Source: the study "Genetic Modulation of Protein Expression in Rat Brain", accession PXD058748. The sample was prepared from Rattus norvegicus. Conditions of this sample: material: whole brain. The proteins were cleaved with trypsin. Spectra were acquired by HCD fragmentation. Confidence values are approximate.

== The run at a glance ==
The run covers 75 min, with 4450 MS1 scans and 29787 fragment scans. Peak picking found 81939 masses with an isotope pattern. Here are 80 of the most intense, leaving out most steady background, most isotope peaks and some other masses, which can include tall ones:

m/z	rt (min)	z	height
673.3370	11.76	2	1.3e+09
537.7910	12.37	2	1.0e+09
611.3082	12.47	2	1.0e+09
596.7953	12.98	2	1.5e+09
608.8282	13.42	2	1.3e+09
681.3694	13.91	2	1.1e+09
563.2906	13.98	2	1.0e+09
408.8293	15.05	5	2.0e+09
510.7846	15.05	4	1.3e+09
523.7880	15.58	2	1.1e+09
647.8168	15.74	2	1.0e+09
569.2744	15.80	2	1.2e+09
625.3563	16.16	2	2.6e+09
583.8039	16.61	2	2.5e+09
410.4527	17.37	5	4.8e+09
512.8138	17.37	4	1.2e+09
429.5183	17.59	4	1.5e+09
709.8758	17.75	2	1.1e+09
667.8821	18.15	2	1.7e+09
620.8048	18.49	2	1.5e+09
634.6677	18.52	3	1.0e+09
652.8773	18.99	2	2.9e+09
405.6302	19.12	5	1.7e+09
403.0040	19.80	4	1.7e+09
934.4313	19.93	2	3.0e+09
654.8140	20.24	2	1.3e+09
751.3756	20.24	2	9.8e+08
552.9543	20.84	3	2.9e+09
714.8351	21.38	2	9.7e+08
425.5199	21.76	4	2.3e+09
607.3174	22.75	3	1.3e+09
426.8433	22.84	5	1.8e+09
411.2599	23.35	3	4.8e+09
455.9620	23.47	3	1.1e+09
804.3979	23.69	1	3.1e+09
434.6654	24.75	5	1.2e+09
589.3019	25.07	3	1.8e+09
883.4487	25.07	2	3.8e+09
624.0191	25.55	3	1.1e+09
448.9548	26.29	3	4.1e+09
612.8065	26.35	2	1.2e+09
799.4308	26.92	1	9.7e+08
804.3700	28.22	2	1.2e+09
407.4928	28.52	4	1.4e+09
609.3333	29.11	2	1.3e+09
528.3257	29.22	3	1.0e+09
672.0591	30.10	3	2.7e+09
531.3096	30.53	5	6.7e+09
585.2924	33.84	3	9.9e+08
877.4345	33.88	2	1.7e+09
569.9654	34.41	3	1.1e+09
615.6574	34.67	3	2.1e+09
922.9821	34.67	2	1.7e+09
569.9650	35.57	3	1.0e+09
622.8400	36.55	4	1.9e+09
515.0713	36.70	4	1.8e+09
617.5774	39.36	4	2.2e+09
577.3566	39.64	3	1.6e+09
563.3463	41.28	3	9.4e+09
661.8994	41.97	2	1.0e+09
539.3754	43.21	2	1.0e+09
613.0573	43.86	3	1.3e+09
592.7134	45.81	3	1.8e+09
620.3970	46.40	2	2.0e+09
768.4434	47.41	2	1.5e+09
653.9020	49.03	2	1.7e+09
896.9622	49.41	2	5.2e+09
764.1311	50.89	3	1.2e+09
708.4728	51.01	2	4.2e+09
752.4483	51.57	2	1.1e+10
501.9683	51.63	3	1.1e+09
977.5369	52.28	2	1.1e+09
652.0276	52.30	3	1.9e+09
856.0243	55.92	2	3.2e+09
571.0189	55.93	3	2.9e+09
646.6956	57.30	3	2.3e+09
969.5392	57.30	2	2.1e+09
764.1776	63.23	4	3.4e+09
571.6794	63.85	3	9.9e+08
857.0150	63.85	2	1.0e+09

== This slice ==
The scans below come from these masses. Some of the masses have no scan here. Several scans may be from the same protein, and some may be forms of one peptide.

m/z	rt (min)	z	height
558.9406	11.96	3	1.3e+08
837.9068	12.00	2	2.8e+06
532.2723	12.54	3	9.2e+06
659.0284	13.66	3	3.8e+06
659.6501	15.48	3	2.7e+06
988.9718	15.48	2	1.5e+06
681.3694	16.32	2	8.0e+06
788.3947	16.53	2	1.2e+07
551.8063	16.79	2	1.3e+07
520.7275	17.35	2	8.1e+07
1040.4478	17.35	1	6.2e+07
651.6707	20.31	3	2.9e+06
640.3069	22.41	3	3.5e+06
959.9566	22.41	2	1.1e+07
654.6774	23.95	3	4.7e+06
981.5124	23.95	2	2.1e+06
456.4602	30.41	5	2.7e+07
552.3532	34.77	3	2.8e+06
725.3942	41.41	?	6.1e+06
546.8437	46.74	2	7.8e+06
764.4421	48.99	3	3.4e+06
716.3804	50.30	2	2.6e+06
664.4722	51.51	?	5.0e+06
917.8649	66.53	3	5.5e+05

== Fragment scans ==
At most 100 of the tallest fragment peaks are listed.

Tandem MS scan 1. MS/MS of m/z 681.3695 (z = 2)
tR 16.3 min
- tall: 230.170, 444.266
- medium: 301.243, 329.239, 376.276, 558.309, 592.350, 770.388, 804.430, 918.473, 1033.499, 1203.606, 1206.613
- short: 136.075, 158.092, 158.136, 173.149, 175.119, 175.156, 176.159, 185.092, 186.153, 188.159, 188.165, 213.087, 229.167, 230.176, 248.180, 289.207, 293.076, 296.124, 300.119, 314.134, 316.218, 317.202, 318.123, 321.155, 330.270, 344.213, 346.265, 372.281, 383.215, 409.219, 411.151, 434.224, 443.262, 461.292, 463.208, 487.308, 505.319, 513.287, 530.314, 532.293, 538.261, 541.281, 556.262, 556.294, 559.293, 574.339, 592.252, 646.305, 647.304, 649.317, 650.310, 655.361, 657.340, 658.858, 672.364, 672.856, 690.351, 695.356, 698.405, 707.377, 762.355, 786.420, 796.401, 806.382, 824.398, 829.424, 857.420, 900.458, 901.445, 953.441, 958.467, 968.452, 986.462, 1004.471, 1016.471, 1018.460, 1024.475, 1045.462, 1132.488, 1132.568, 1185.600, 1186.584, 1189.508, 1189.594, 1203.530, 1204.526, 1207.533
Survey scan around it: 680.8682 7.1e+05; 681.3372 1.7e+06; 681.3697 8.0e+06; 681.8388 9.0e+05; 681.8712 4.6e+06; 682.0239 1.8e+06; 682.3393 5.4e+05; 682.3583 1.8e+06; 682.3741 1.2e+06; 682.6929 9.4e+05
Candidate: [TMT6plex]-VDNPDSEK[TMT6plex], near certain
Peak annotations:
* 185.092 = int PD-28
* 213.087 = int PD
* 230.170 = tag ion
* 300.119 = int PDS
* 301.243 = a1
* 329.239 = b1
* 376.276 = y1
* 444.266 = b2
* 487.308 = y2-18
* 505.319 = y2
* 530.314 = a3
* 541.281 = b3-17
* 558.309 = b3
* 574.339 = y3-18
* 592.350 = y3
* 655.361 = b4
* 672.364 = parent-18^2+
* 672.856 = parent-17^2+
* 690.351 = y4-17
* 707.377 = y4
* 770.388 = b5
* 786.420 = y5-18
* 804.430 = y5
* 829.424 = a6
* 857.420 = b6
* 900.458 = y6-18
* 901.445 = y6-17
* 918.473 = y6
* 958.467 = a7
* 968.452 = b7-18
* 986.462 = b7
* 1016.471 = y7-17
* 1033.499 = y7

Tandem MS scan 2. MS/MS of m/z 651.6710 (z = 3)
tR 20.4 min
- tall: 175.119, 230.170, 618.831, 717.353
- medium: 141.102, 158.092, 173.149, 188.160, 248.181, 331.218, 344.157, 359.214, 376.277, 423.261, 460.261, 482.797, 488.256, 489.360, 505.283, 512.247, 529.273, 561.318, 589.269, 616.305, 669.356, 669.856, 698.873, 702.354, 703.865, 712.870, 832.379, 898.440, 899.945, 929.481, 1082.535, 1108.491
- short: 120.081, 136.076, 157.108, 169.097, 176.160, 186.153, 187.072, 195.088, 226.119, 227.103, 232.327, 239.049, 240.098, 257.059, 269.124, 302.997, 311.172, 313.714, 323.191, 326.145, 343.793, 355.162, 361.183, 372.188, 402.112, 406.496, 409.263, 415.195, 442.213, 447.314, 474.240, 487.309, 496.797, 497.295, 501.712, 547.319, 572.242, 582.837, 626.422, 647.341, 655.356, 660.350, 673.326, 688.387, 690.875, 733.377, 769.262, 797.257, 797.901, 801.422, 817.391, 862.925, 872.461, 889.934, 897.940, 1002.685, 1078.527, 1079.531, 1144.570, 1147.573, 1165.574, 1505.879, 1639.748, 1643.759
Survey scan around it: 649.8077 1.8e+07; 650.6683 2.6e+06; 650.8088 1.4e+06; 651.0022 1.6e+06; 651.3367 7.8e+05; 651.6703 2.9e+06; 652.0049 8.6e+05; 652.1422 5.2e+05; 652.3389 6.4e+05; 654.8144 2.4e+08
Candidate: [TMT6plex]-EEK[TMT6plex]FEDTSPAGER, near certain
Peak annotations:
* 120.081 = imm(F)
* 141.102 = int PA-28
* 157.108 = y1-18
* 158.092 = y1-17
* 169.097 = int PA
* 175.119 = y1
* 187.072 = int GE
* 226.119 = int PAG
* 230.170 = tag ion
* 331.218 = a1
* 344.157 = y3-17
* 355.162 = int PAGE
* 359.214 = b1
* 361.183 = y3
* 415.195 = y4-17
* 423.261 = b3^2+
* 460.261 = a2
* 487.309 = int EK[TMT6plex]
* 488.256 = b2
* 496.797 = b4^2+
* 497.295 = b4^2+ 13C
* 512.247 = y5-17
* 529.273 = y5
* 561.318 = b5^2+
* 616.305 = y6
* 618.831 = b6^2+
* 660.350 = b7-18^2+
* 669.356 = b7^2+
* 669.856 = b7^2+ 13C
* 703.865 = b8-18^2+
* 712.870 = b8^2+
* 717.353 = y7
* 733.377 = y11^2+
* 797.901 = y12^2+
* 832.379 = y8
* 1108.491 = y10

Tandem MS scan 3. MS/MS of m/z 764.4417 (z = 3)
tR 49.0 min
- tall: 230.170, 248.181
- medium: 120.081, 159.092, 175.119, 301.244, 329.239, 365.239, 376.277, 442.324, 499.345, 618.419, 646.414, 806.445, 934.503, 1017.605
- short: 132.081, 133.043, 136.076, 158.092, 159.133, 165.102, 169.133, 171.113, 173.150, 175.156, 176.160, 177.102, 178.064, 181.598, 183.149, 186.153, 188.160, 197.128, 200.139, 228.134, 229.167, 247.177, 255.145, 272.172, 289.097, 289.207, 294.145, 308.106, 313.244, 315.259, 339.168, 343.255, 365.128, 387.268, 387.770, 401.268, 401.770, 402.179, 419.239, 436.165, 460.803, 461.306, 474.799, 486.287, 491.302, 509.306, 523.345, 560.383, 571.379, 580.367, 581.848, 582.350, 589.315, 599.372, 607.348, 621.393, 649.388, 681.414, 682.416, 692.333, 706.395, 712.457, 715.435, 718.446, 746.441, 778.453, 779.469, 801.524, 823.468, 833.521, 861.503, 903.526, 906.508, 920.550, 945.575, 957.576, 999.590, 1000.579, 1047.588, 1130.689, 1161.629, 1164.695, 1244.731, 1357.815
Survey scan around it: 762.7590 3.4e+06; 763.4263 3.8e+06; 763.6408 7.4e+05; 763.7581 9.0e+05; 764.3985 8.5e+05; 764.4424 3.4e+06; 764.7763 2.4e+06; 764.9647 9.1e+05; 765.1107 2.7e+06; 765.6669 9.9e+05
Candidate: [TMT6plex]-VLGFC[Carbamidomethyl]QLNLPSGK[TMT6plex]FPR, near certain
Peak annotations:
* 120.081 = imm(F)
* 133.043 = imm(C(cam))
* 158.092 = y1-17
* 175.119 = y1
* 230.170 = tag ion
* 255.145 = y2-17
* 272.172 = y2
* 301.244 = a1
* 329.239 = b1
* 365.128 = int GFC[Carbamidomethyl]
* 402.179 = int C[Carbamidomethyl]QL
* 419.239 = y3
* 436.165 = int FC[Carbamidomethyl]Q
* 442.324 = b2
* 499.345 = b3
* 509.306 = y7^2+
* 599.372 = int PSGK[TMT6plex]
* 618.419 = a4
* 646.414 = b4
* 649.388 = int SGK[TMT6plex]F
* 746.441 = int PSGK[TMT6plex]F
* 778.453 = a5
* 806.445 = b5
* 833.521 = y5
* 903.526 = y6-17
* 906.508 = a6
* 920.550 = y6
* 934.503 = b6
* 999.590 = y7-18
* 1000.579 = y7-17
* 1017.605 = y7
* 1047.588 = b7
* 1130.689 = y8
* 1161.629 = b8
* 1244.731 = y9
* 1357.815 = y10

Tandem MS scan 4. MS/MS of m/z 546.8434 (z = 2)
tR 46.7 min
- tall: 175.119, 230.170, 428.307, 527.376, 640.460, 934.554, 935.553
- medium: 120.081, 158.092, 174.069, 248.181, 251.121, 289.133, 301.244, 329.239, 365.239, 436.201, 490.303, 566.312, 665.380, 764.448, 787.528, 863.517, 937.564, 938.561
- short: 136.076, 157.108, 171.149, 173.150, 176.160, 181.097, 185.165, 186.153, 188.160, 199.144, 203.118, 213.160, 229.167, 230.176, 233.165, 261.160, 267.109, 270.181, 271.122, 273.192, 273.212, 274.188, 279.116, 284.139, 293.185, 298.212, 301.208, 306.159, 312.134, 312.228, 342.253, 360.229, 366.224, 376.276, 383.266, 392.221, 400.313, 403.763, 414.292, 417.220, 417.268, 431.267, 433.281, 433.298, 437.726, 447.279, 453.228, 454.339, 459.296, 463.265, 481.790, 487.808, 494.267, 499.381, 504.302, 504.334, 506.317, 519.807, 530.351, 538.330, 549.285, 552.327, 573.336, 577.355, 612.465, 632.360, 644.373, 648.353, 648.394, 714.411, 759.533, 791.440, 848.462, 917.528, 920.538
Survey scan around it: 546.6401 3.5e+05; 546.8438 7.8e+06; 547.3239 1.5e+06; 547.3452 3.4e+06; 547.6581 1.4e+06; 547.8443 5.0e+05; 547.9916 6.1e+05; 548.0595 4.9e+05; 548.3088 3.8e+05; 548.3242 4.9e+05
Candidate: [TMT6plex]-VVVLFMR, near certain
Peak annotations:
* 120.081 = imm(F)
* 157.108 = y1-18
* 158.092 = y1-17
* 171.149 = int VV-28
* 175.119 = y1
* 185.165 = int VL-28
* 199.144 = int VV
* 213.160 = int VL
* 230.170 = tag ion
* 233.165 = int LF-28
* 251.121 = int FM-28
* 261.160 = int LF
* 279.116 = int FM
* 289.133 = y2-17
* 301.244 = a1
* 306.159 = y2
* 312.228 = int VVL
* 329.239 = b1
* 360.229 = int VLF
* 400.313 = a2
* 428.307 = b2
* 436.201 = y3-17
* 453.228 = y3
* 459.296 = int VVLF
* 499.381 = a3
* 527.376 = b3
* 538.330 = parent-17^2+
* 549.285 = y4-17
* 566.312 = y4
* 612.465 = a4
* 640.460 = b4
* 648.353 = y5-17
* 665.380 = y5
* 759.533 = a5
* 764.448 = y6
* 787.528 = b5

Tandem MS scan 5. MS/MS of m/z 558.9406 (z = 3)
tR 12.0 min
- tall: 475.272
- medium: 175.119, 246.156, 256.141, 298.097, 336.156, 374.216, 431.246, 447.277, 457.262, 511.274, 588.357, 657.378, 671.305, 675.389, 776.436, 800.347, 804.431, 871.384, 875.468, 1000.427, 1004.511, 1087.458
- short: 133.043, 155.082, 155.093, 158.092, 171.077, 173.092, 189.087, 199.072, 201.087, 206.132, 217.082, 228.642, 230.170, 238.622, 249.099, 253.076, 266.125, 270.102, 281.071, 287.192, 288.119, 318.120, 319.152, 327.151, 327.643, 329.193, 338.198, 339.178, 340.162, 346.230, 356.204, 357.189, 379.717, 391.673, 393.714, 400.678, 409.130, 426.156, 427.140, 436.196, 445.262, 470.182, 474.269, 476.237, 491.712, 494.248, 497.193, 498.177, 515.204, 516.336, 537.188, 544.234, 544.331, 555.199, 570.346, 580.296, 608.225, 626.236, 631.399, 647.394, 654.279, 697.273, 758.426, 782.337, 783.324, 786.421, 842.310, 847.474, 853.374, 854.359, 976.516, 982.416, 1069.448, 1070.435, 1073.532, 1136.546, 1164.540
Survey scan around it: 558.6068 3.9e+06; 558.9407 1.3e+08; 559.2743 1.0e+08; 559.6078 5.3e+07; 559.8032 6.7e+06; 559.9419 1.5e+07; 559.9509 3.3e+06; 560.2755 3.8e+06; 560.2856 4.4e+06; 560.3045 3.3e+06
Candidate: [TMT6plex]-GSTISEAEC[Carbamidomethyl]HQAR, near certain
Peak annotations:
* 133.043 = imm(C(cam))
* 158.092 = y1-17
* 171.077 = int ST-18
* 173.092 = int EA-28
* 175.119 = y1
* 189.087 = int ST
* 199.072 = int SE-18
* 201.087 = int EA
* 217.082 = int SE
* 230.170 = tag ion
* 246.156 = y2
* 256.141 = y4^2+
* 266.125 = int HQ
* 270.102 = int C[Carbamidomethyl]H-28
* 287.192 = b1
* 288.119 = int SEA
* 298.097 = int C[Carbamidomethyl]H
* 327.643 = y5-17^2+
* 336.156 = y5^2+
* 346.230 = a2
* 356.204 = y3-18
* 357.189 = y3-17
* 374.216 = y3
* 391.673 = y6-18^2+
* 400.678 = y6^2+
* 409.130 = int EC[Carbamidomethyl]H-18
* 426.156 = int C[Carbamidomethyl]HQ
* 427.140 = int EC[Carbamidomethyl]H
* 436.196 = y7^2+
* 447.277 = a3
* 457.262 = b3-18
* 475.272 = b3
* 491.712 = y8-18^2+
* 494.248 = y4-17
* 497.193 = int C[Carbamidomethyl]HQA
* 498.177 = int AEC[Carbamidomethyl]H
* 511.274 = y4
* 544.234 = y9^2+
* 555.199 = int EC[Carbamidomethyl]HQ
* 570.346 = b4-18
* 588.357 = b4
* 647.394 = a5
* 654.279 = y5-17
* 657.378 = b5-18
* 671.305 = y5
* 675.389 = b5
* 776.436 = a6
* 782.337 = y6-18
* 783.324 = y6-17
* 786.421 = b6-18
* 800.347 = y6
* 804.431 = b6
* 847.474 = a7
* 853.374 = y7-18
* 854.359 = y7-17
* 871.384 = y7
* 875.468 = b7
* 976.516 = a8
* 982.416 = y8-18
* 1000.427 = y8
* 1004.511 = b8
* 1069.448 = y9-18
* 1070.435 = y9-17
* 1087.458 = y9
* 1136.546 = a9
* 1164.540 = b9

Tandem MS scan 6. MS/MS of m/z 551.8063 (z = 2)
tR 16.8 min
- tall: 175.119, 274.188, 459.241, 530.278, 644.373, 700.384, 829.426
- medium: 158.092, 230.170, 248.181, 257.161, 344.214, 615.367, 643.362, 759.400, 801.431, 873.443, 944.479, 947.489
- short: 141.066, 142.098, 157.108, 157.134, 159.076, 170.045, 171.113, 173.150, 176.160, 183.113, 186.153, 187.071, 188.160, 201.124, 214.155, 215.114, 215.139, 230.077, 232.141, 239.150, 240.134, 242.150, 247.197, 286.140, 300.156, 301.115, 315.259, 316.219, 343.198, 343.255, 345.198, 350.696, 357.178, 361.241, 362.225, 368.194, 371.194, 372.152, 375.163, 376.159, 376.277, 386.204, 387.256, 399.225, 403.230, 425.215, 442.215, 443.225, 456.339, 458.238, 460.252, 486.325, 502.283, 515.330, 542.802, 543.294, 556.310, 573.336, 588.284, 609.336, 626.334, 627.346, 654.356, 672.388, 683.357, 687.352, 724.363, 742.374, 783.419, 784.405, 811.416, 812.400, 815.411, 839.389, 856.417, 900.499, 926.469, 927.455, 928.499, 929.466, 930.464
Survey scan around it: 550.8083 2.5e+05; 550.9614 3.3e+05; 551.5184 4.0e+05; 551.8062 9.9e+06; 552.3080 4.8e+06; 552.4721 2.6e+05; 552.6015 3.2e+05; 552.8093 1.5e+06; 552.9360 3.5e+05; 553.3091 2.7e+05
Candidate: [TMT6plex]-NDAIGEVR, near certain
Peak annotations:
* 157.108 = y1-18
* 158.092 = y1-17
* 159.076 = int DA-28
* 171.113 = int IG
* 175.119 = y1
* 187.071 = int DA
* 230.170 = tag ion
* 242.150 = int AIG
* 257.161 = y2-17
* 274.188 = y2
* 286.140 = int GEV
* 300.156 = int DAI
* 316.219 = a1
* 344.214 = b1
* 357.178 = int DAIG
* 371.194 = int AIGE
* 386.204 = y3-17
* 399.225 = int IGEV
* 403.230 = y3
* 442.215 = b2-17
* 443.225 = y4-17
* 459.241 = b2
* 460.252 = y4
* 502.283 = a3
* 530.278 = b3
* 542.802 = parent-18^2+
* 543.294 = parent-17^2+
* 556.310 = y5-17
* 573.336 = y5
* 615.367 = a4
* 626.334 = b4-17
* 627.346 = y6-17
* 643.362 = b4
* 644.373 = y6
* 672.388 = a5
* 683.357 = b5-17
* 700.384 = b5
* 742.374 = y7-17
* 759.400 = y7
* 801.431 = a6
* 811.416 = b6-18
* 812.400 = b6-17
* 829.426 = b6
* 900.499 = a7
* 928.499 = b7
Probably co-isolated: [TMT6plex]-NEDVQLR, charge 2, m/z 551.81; its peaks: y4 515.330, b3 588.284, b4 687.352, b5 815.411

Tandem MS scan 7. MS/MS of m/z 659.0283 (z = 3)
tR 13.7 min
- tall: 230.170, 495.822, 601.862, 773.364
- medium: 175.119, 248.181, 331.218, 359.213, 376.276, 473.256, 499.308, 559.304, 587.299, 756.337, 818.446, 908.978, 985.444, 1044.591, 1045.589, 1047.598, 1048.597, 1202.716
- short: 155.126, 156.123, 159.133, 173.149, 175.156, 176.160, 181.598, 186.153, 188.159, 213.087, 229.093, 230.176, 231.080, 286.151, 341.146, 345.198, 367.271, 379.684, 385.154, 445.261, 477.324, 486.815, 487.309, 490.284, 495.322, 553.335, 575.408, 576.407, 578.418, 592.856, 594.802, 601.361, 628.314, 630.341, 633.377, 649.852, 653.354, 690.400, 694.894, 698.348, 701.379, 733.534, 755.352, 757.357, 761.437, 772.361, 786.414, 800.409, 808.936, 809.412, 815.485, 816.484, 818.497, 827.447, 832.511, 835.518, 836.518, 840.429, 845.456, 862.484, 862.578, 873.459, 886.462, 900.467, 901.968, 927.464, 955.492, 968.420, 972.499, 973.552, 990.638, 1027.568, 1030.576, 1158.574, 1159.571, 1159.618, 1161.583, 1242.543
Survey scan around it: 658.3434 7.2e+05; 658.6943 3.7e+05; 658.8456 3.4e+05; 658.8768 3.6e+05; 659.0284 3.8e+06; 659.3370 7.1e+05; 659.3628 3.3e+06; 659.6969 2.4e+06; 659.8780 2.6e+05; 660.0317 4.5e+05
Candidate: [TMT6plex]-ENNADPDQEK[TMT6plex]K[TMT6plex], near certain
Peak annotations:
* 213.087 = int DP
* 229.093 = int NN
* 230.170 = tag ion
* 331.218 = a1
* 341.146 = int PDQ
* 359.213 = b1
* 367.271 = y2^2+
* 376.276 = y1
* 445.261 = a2
* 473.256 = b2
* 486.815 = y4-18^2+
* 487.309 = y4-17^2+
* 495.822 = y4^2+
* 553.335 = y5^2+
* 559.304 = a3
* 587.299 = b3
* 592.856 = y6-18^2+
* 601.862 = y6^2+
* 653.354 = parent-17^3+
* 694.894 = y8^2+
* 733.534 = y2
* 755.352 = b5-18
* 756.337 = b5-17
* 773.364 = b5
* 800.409 = b10^2+
* 808.936 = y10^2+
* 827.447 = int PDQEK[TMT6plex]
* 862.578 = y3
* 968.420 = b7-17
* 985.444 = b7
* 990.638 = y4
* 1202.716 = y6
* 1242.543 = b9

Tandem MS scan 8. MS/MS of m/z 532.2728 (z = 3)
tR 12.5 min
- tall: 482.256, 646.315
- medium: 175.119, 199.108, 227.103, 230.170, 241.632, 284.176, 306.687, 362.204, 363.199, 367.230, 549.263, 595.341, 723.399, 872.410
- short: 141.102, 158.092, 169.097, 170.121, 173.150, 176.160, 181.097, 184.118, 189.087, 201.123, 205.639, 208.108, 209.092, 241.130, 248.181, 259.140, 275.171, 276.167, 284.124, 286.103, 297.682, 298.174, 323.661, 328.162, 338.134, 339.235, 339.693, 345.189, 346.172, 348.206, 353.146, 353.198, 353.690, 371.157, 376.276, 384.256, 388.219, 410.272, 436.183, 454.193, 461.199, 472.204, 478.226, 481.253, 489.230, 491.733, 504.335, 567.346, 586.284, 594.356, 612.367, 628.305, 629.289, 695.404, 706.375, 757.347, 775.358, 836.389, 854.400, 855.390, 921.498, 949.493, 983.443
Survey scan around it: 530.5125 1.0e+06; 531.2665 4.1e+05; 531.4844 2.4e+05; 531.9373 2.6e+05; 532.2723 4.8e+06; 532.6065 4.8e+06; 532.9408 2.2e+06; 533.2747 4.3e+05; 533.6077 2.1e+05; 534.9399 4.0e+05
Candidate: [TMT6plex]-HDLQPEPADSTR, near certain
Peak annotations:
* 141.102 = int PA-28
* 158.092 = y1-17
* 169.097 = int PA
* 175.119 = y1
* 184.118 = b1^2+
* 189.087 = int ST
* 199.108 = int PE-28
* 209.092 = int PE-18
* 227.103 = int PE
* 230.170 = tag ion
* 241.632 = b2^2+
* 259.140 = y2-17
* 276.167 = y2
* 284.124 = int PAD
* 298.174 = b3^2+
* 323.661 = y6^2+
* 339.235 = a1
* 345.189 = y3-18
* 346.172 = y3-17
* 353.198 = b4-18^2+
* 353.690 = b4-17^2+
* 362.204 = b4^2+
* 363.199 = y3
* 367.230 = b1
* 371.157 = int PADS
* 461.199 = y4-17
* 472.204 = int PADST
* 478.226 = y4
* 482.256 = b2
* 491.733 = y9-18^2+
* 549.263 = y5
* 567.346 = a3
* 595.341 = b3
* 628.305 = y6-18
* 629.289 = y6-17
* 646.315 = y6
* 695.404 = a4
* 706.375 = b4-17
* 723.399 = b4
* 757.347 = y7-18
* 775.358 = y7
* 854.400 = y8-18
* 855.390 = y8-17
* 872.410 = y8
* 921.498 = a6
* 949.493 = b6
* 983.443 = y9-17

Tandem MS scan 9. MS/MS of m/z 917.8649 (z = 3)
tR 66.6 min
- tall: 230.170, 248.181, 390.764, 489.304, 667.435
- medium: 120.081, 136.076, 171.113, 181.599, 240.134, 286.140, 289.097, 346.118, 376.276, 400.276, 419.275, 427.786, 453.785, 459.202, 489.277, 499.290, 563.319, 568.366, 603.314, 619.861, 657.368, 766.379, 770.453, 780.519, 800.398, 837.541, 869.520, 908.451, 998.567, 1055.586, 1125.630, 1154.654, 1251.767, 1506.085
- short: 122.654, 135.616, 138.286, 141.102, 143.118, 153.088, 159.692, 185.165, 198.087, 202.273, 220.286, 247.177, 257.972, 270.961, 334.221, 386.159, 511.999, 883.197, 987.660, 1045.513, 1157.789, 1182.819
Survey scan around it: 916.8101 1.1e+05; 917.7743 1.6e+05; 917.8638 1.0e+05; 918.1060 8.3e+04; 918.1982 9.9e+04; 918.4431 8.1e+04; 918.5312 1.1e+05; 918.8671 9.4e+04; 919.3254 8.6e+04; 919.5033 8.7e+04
Candidate: [TMT6plex]-AVPAVLGC[Carbamidomethyl]AGLVFLVGEVLPAAVSGR, near certain
Peak annotations:
* 120.081 = imm(F)
* 230.170 = tag ion
* 240.134 = int PAA
* 286.140 = int VGE
* 289.097 = int GC[Carbamidomethyl]A
* 346.118 = int GC[Carbamidomethyl]AG
* 400.276 = b2
* 489.277 = y5
* 568.366 = b4
* 657.368 = y7
* 667.435 = b5
* 770.453 = y8
* 780.519 = b6
* 837.541 = b7
* 869.520 = y9
* 998.567 = y10
* 1055.586 = y11
* 1125.630 = b10
* 1154.654 = y12

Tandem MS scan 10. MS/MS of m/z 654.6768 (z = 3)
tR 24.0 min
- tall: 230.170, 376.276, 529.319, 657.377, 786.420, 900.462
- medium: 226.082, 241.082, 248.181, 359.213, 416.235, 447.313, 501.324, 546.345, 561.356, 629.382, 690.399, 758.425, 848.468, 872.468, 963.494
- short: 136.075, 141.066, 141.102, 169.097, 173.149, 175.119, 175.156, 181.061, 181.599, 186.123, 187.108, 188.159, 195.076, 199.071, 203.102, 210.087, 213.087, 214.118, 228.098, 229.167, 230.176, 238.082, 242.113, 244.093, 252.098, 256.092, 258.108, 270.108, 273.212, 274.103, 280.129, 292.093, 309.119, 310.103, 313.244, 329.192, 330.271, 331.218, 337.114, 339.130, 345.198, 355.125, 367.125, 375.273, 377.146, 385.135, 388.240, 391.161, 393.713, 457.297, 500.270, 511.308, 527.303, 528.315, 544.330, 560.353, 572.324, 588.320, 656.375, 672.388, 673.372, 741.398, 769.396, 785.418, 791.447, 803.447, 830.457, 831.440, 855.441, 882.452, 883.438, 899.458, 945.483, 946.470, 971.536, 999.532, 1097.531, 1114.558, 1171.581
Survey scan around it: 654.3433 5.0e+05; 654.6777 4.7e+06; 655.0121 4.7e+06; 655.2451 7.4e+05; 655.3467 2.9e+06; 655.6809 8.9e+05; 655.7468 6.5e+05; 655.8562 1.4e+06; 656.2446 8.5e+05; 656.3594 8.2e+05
Candidate: [TMT6plex]-EGLQENVDGTENAK[TMT6plex], near certain
Peak annotations:
* 186.123 = int NV-28
* 214.118 = int NV
* 226.082 = int EN-18
* 230.170 = tag ion
* 244.093 = int EN
* 256.092 = int DGT-18
* 258.108 = int QE
* 274.103 = int DGT
* 331.218 = a1
* 359.213 = b1
* 376.276 = y1
* 388.240 = a2
* 416.235 = b2
* 447.313 = y2
* 501.324 = a3
* 511.308 = b3-18
* 529.319 = b3
* 544.330 = y3-17
* 561.356 = y3
* 629.382 = a4
* 657.377 = b4
* 672.388 = y4-18
* 673.372 = y4-17
* 690.399 = y4
* 758.425 = a5
* 769.396 = b5-17
* 786.420 = b5
* 791.447 = y5
* 830.457 = y6-18
* 831.440 = y6-17
* 848.468 = y6
* 872.468 = a6
* 882.452 = b6-18
* 883.438 = b6-17
* 900.462 = b6
* 945.483 = y7-18
* 946.470 = y7-17
* 963.494 = y7
* 971.536 = a7
* 999.532 = b7
* 1097.531 = b8-17
* 1114.558 = b8
* 1171.581 = b9

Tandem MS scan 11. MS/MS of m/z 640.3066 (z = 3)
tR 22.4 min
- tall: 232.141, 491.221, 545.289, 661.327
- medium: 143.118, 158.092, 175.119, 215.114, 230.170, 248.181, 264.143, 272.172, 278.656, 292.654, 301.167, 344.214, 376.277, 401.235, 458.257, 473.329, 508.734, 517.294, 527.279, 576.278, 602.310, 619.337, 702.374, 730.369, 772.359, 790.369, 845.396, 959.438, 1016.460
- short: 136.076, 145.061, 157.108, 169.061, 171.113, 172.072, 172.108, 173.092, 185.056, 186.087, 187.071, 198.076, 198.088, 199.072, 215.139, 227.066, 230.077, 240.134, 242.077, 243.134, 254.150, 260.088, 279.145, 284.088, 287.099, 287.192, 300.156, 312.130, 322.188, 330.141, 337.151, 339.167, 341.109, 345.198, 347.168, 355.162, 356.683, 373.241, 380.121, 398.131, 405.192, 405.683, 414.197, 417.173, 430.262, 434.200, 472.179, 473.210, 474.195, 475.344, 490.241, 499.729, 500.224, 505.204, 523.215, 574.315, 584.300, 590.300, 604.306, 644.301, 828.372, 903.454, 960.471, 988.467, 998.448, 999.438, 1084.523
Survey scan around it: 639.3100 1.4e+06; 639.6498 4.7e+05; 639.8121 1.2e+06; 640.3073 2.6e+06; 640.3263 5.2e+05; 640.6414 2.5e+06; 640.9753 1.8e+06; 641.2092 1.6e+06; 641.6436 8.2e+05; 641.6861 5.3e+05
Candidate: [TMT6plex]-GGGGSGQDNGLEGLGSDGR, near certain
Peak annotations:
* 143.118 = int GL-28
* 145.061 = int GS
* 157.108 = y1-18
* 158.092 = y1-17
* 169.061 = int EG-18
* 171.113 = int GL
* 172.072 = int NG
* 175.119 = y1
* 186.087 = int GQ
* 187.071 = int EG
* 215.114 = y2-17
* 215.139 = int LE-28
* 230.077 = int DN
* 230.170 = tag ion
* 232.141 = y2
* 242.077 = int GSD-18
* 243.134 = int LE
* 260.088 = int GSD
* 287.099 = int DNG
* 287.192 = b1
* 300.156 = int GLE
* 330.141 = y3-17
* 344.214 = b2
* 347.168 = y3
* 373.241 = a3
* 401.235 = b3
* 414.197 = int NGLE
* 417.173 = y4-17
* 430.262 = a4
* 434.200 = y4
* 458.257 = b4
* 473.210 = y5-18
* 474.195 = y5-17
* 491.221 = y5
* 517.294 = a5
* 527.279 = b5-18
* 545.289 = b5
* 574.315 = a6
* 584.300 = b6-18
* 602.310 = b6
* 604.306 = y6
* 644.301 = y7-17
* 661.327 = y7
* 702.374 = a7
* 730.369 = b7
* 772.359 = y8-18
* 790.369 = y8
* 828.372 = b8-17
* 845.396 = b8
* 903.454 = y9
* 959.438 = b9
* 960.471 = y10
* 988.467 = a10
* 998.448 = b10-18
* 999.438 = b10-17
* 1016.460 = b10

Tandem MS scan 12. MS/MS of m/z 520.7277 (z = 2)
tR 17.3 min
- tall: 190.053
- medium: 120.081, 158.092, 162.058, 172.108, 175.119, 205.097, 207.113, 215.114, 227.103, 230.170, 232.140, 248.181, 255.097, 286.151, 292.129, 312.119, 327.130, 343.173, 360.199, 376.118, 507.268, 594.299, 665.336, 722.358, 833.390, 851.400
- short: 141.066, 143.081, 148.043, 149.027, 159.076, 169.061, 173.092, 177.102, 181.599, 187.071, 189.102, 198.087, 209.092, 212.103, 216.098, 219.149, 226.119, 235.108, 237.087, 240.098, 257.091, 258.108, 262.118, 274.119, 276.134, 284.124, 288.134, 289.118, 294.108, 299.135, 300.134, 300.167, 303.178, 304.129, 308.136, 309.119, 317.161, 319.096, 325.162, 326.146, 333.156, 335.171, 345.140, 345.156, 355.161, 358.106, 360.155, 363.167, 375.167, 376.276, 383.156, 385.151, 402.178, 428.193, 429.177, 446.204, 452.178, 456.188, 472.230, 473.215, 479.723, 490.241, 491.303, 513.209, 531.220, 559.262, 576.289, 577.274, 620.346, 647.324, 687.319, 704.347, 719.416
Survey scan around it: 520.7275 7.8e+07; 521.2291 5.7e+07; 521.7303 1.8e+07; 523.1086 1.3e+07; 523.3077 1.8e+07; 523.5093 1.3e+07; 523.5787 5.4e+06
Candidate: [Acetyl]-M[Oxidation]EGASFGAGR, near certain
Peak annotations:
* 120.081 = imm(F)
* 141.066 = int AS-18
* 158.092 = y1-17
* 159.076 = int AS
* 162.058 = a1
* 169.061 = int EG-18
* 175.119 = y1
* 177.102 = int FG-28
* 187.071 = int EG
* 190.053 = b1
* 198.087 = int GAS-18
* 205.097 = int FG
* 207.113 = int SF-28
* 215.114 = y2-17
* 216.098 = int GAS
* 232.140 = y2
* 235.108 = int SF
* 240.098 = int EGA-18
* 255.097 = b2-64
* 258.108 = int EGA
* 274.119 = int SFG-18
* 276.134 = int FGA
* 286.151 = y3-17
* 292.129 = int SFG
* 303.178 = y3
* 312.119 = b3-64
* 319.096 = b2
* 333.156 = int FGAG
* 343.173 = y4-17
* 345.140 = int EGAS
* 358.106 = b3-18
* 360.199 = y4
* 363.167 = int GASF
* 376.118 = b3
* 383.156 = b4-64
* 490.241 = y5-17
* 507.268 = y5
* 576.289 = y6-18
* 577.274 = y6-17
* 594.299 = y6
* 647.324 = y7-18
* 665.336 = y7
* 704.347 = y8-18
* 722.358 = y8
* 833.390 = y9-18
* 851.400 = y9

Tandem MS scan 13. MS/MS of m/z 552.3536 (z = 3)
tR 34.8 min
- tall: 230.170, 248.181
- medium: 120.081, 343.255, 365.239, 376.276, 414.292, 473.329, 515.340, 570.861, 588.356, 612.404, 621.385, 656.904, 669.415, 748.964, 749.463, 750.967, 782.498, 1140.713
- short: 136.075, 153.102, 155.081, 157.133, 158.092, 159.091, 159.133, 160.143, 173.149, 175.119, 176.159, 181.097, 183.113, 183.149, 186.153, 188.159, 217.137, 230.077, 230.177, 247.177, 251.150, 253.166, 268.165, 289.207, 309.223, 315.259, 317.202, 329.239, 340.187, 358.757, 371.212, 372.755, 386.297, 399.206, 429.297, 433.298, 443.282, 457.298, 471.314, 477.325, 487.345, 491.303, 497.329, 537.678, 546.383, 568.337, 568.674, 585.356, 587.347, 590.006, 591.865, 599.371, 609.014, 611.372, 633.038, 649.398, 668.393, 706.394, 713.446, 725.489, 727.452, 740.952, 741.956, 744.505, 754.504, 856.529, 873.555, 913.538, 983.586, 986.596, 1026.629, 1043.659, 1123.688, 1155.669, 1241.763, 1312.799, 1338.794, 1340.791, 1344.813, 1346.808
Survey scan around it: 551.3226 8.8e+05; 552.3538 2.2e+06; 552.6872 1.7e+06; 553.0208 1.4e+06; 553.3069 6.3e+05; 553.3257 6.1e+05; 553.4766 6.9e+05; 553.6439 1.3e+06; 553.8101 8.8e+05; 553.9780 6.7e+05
Candidate: [TMT6plex]-LATPGLMIRPK[TMT6plex], near certain
Peak annotations:
* 230.170 = tag ion
* 268.165 = int PGL
* 315.259 = a1
* 343.255 = b1
* 376.276 = y1
* 386.297 = a2
* 399.206 = int PGLM
* 414.292 = b2
* 473.329 = y2
* 487.345 = a3
* 497.329 = b3-18
* 515.340 = b3
* 570.861 = y8^2+
* 591.865 = b9^2+
* 621.385 = y9^2+
* 656.904 = y10^2+
* 668.393 = int PGLMIR
* 669.415 = b5
* 725.489 = y4-17
* 754.504 = a6
* 782.498 = b6
* 856.529 = y5-17
* 873.555 = y5
* 913.538 = b7
* 1026.629 = b8
* 1043.659 = y7
* 1123.688 = y8-17
* 1140.713 = y8
* 1241.763 = y9
* 1312.799 = y10

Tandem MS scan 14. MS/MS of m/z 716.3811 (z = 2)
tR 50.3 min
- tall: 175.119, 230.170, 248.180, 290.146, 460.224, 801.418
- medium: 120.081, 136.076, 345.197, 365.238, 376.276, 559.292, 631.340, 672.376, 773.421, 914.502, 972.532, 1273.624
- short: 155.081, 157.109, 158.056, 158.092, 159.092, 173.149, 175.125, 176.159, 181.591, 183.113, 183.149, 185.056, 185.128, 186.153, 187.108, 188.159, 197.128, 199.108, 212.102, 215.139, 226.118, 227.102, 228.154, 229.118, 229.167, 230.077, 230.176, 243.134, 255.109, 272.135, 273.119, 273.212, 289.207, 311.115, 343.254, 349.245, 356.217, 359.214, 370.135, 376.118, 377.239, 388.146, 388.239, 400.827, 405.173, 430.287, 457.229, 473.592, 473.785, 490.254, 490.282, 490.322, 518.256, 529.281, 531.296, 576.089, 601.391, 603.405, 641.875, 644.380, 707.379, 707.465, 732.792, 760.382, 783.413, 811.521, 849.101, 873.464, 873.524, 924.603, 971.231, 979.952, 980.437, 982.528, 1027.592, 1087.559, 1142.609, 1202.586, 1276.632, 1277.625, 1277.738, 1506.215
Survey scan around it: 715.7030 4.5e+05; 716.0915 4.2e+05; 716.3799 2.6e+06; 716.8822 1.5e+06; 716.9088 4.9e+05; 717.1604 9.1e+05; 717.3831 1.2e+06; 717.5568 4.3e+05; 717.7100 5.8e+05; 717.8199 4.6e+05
Candidate: [TMT6plex]-DDVLEILDDR, near certain
Peak annotations:
* 157.109 = y1-18
* 158.092 = y1-17
* 175.119 = y1
* 215.139 = int LE-28
* 229.118 = int LD
* 230.170 = tag ion
* 243.134 = int LE
* 272.135 = y2-18
* 273.119 = y2-17
* 290.146 = y2
* 345.197 = b1
* 356.217 = int LEI
* 388.146 = y3-17
* 405.173 = y3
* 457.229 = int DVLE
* 460.224 = b2
* 518.256 = y4
* 531.296 = a3
* 559.292 = b3
* 631.340 = y5
* 644.380 = a4
* 672.376 = b4
* 707.379 = parent-18^2+
* 760.382 = y6
* 773.421 = a5
* 783.413 = b5-18
* 801.418 = b5
* 873.464 = y7
* 914.502 = b6
* 972.532 = y8
* 1027.592 = b7
* 1087.559 = y9
* 1142.609 = b8

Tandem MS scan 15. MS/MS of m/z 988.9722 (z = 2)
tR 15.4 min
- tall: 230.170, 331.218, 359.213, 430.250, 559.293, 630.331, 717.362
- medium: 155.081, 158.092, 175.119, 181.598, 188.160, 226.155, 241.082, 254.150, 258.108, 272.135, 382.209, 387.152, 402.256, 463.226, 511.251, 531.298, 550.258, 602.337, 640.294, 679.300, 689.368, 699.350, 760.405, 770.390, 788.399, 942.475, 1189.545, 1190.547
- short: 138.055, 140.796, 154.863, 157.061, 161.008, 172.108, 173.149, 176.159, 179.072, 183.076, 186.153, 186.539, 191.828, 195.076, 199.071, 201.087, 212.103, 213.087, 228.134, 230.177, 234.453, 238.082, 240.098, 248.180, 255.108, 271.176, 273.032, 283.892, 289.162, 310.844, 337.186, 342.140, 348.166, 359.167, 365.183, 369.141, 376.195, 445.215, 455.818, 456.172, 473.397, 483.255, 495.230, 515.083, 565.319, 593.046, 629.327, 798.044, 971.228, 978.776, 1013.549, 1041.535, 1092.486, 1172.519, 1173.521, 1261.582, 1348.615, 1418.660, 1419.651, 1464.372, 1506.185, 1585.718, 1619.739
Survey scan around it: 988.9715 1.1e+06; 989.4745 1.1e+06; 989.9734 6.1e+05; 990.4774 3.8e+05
Candidate: [TMT6plex]-EAEASAPGVQEESSSNR, near certain
Peak annotations:
* 155.081 = int PG
* 158.092 = y1-17
* 175.119 = y1
* 183.076 = int AE-18
* 201.087 = int AE
* 228.134 = int VQ
* 230.170 = tag ion
* 240.098 = int QE-18
* 254.150 = int PGV
* 258.108 = int QE
* 272.135 = y2-17
* 289.162 = y2
* 331.218 = a1
* 359.167 = y3-17
* 359.213 = b1
* 369.141 = int QEE-18
* 376.195 = y3
* 382.209 = int PGVQ
* 387.152 = int QEE
* 402.256 = a2
* 430.250 = b2
* 445.215 = y4-18
* 463.226 = y4
* 511.251 = int PGVQE
* 531.298 = a3
* 550.258 = y5
* 559.293 = b3
* 602.337 = a4
* 630.331 = b4
* 640.294 = int PGVQEE
* 679.300 = y6
* 689.368 = a5
* 699.350 = b5-18
* 717.362 = b5
* 760.405 = a6
* 770.390 = b6-18
* 788.399 = b6
* 942.475 = b8
* 1013.549 = a9
* 1041.535 = b9
* 1092.486 = y10
* 1172.519 = y11-17
* 1173.521 = y11-17 13C
* 1189.545 = y11
* 1190.547 = y11 13C
* 1418.660 = y14

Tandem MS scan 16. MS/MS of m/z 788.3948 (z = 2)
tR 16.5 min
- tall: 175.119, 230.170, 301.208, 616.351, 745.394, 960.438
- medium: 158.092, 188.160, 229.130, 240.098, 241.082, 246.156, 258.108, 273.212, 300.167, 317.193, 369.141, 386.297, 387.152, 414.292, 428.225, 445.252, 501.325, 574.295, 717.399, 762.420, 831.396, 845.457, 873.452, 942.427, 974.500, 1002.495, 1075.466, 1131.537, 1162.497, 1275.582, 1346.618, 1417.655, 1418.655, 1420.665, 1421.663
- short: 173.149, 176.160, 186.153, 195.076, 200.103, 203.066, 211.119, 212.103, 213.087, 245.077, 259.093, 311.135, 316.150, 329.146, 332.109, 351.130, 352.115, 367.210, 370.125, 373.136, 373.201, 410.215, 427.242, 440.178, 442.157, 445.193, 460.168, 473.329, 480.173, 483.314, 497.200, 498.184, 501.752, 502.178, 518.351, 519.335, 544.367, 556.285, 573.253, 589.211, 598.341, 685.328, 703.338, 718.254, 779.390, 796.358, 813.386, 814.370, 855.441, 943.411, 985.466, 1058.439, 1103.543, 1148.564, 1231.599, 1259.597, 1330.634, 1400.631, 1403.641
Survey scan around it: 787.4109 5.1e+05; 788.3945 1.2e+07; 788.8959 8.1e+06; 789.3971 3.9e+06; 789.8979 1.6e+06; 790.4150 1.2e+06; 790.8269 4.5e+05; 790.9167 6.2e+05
Candidate: [TMT6plex]-ALSDEQEEQAAR, near certain
Peak annotations:
* 158.092 = y1-17
* 175.119 = y1
* 200.103 = int QA
* 203.066 = int SD
* 229.130 = y2-17
* 230.170 = tag ion
* 240.098 = int EQ-18
* 241.082 = int EE-18
* 245.077 = int DE
* 246.156 = y2
* 258.108 = int EQ
* 259.093 = int EE
* 273.212 = a1
* 300.167 = y3-17
* 301.208 = b1
* 311.135 = int EQA-18
* 316.150 = int LSD
* 317.193 = y3
* 329.146 = int EQA
* 332.109 = int SDE
* 369.141 = int EQE-18
* 373.136 = int DEQ
* 386.297 = a2
* 387.152 = int EQE
* 414.292 = b2
* 427.242 = y4-18
* 428.225 = y4-17
* 445.193 = int LSDE
* 445.252 = y4
* 460.168 = int SDEQ
* 473.329 = a3
* 483.314 = b3-18
* 501.325 = b3
* 502.178 = int DEQE
* 556.285 = y5-18
* 574.295 = y5
* 598.341 = b4-18
* 616.351 = b4
* 685.328 = y6-18
* 703.338 = y6
* 717.399 = a5
* 745.394 = b5
* 779.390 = parent-18^2+
* 813.386 = y7-18
* 814.370 = y7-17
* 831.396 = y7
* 845.457 = a6
* 855.441 = b6-18
* 873.452 = b6
* 942.427 = y8-18
* 943.411 = y8-17
* 960.438 = y8
* 974.500 = a7
* 985.466 = b7-17
* 1002.495 = b7
* 1058.439 = y9-17
* 1075.466 = y9
* 1103.543 = a8
* 1131.537 = b8
* 1162.497 = y10
* 1231.599 = a9
* 1259.597 = b9
* 1275.582 = y11
* 1330.634 = b10

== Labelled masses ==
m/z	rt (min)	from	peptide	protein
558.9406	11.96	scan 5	[TMT6plex]-GSTISEAEC[Carbamidomethyl]HQAR	Phf24
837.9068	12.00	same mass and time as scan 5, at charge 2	[TMT6plex]-GSTISEAEC[Carbamidomethyl]HQAR	Phf24
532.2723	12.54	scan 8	[TMT6plex]-HDLQPEPADSTR	Cnnm3
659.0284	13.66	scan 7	[TMT6plex]-ENNADPDQEK[TMT6plex]K[TMT6plex]	Kif21a
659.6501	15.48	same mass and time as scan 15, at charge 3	[TMT6plex]-EAEASAPGVQEESSSNR	Phf24
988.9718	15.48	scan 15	[TMT6plex]-EAEASAPGVQEESSSNR	Phf24
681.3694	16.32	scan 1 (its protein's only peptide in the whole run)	[TMT6plex]-VDNPDSEK[TMT6plex]	Nup54 (rests on one peptide)
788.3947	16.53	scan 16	[TMT6plex]-ALSDEQEEQAAR	Phf24
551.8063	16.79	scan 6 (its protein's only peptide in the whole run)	[TMT6plex]-NDAIGEVR	Syt5 (rests on one peptide)
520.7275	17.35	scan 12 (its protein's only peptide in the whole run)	[Acetyl]-M[Oxidation]EGASFGAGR	Syngr3 (rests on one peptide)
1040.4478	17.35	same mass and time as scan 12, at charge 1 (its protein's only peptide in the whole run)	[Acetyl]-M[Oxidation]EGASFGAGR	Syngr3 (rests on one peptide)
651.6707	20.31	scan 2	[TMT6plex]-EEK[TMT6plex]FEDTSPAGER	Trap1
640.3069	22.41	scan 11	[TMT6plex]-GGGGSGQDNGLEGLGSDGR	Snrnp70
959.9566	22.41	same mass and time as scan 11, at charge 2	[TMT6plex]-GGGGSGQDNGLEGLGSDGR	Snrnp70
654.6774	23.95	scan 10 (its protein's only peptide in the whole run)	[TMT6plex]-EGLQENVDGTENAK[TMT6plex]	Slco1a3 (or a close relative) (rests on one peptide)
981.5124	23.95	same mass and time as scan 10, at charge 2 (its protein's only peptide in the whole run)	[TMT6plex]-EGLQENVDGTENAK[TMT6plex]	Slco1a3 (or a close relative) (rests on one peptide)
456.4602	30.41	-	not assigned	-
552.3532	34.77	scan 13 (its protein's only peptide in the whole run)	[TMT6plex]-LATPGLMIRPK[TMT6plex]	Atp1b2 (rests on one peptide)
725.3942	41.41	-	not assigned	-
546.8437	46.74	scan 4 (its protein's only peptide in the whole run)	[TMT6plex]-VVVLFMR	Grm3 (rests on one peptide)
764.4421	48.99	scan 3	[TMT6plex]-VLGFC[Carbamidomethyl]QLNLPSGK[TMT6plex]FPR	Atp1a2
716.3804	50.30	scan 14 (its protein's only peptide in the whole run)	[TMT6plex]-DDVLEILDDR	Eps8 (rests on one peptide)
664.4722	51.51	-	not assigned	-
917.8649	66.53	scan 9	[TMT6plex]-AVPAVLGC[Carbamidomethyl]AGLVFLVGEVLPAAVSGR	Cnnm3

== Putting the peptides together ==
- Scans 5, 15 and 16: 3 peptides of PHD finger protein 24 (Phf24, A0A8I6GMB9). These scans cover residues 60-76, 239-250 and 308-320 of its 400 residues.
- Scans 8 and 9: 2 peptides of Metal transporter (Cnnm3, D4ACK7). These scans cover residues 225-250 and 613-624 of its 711 residues.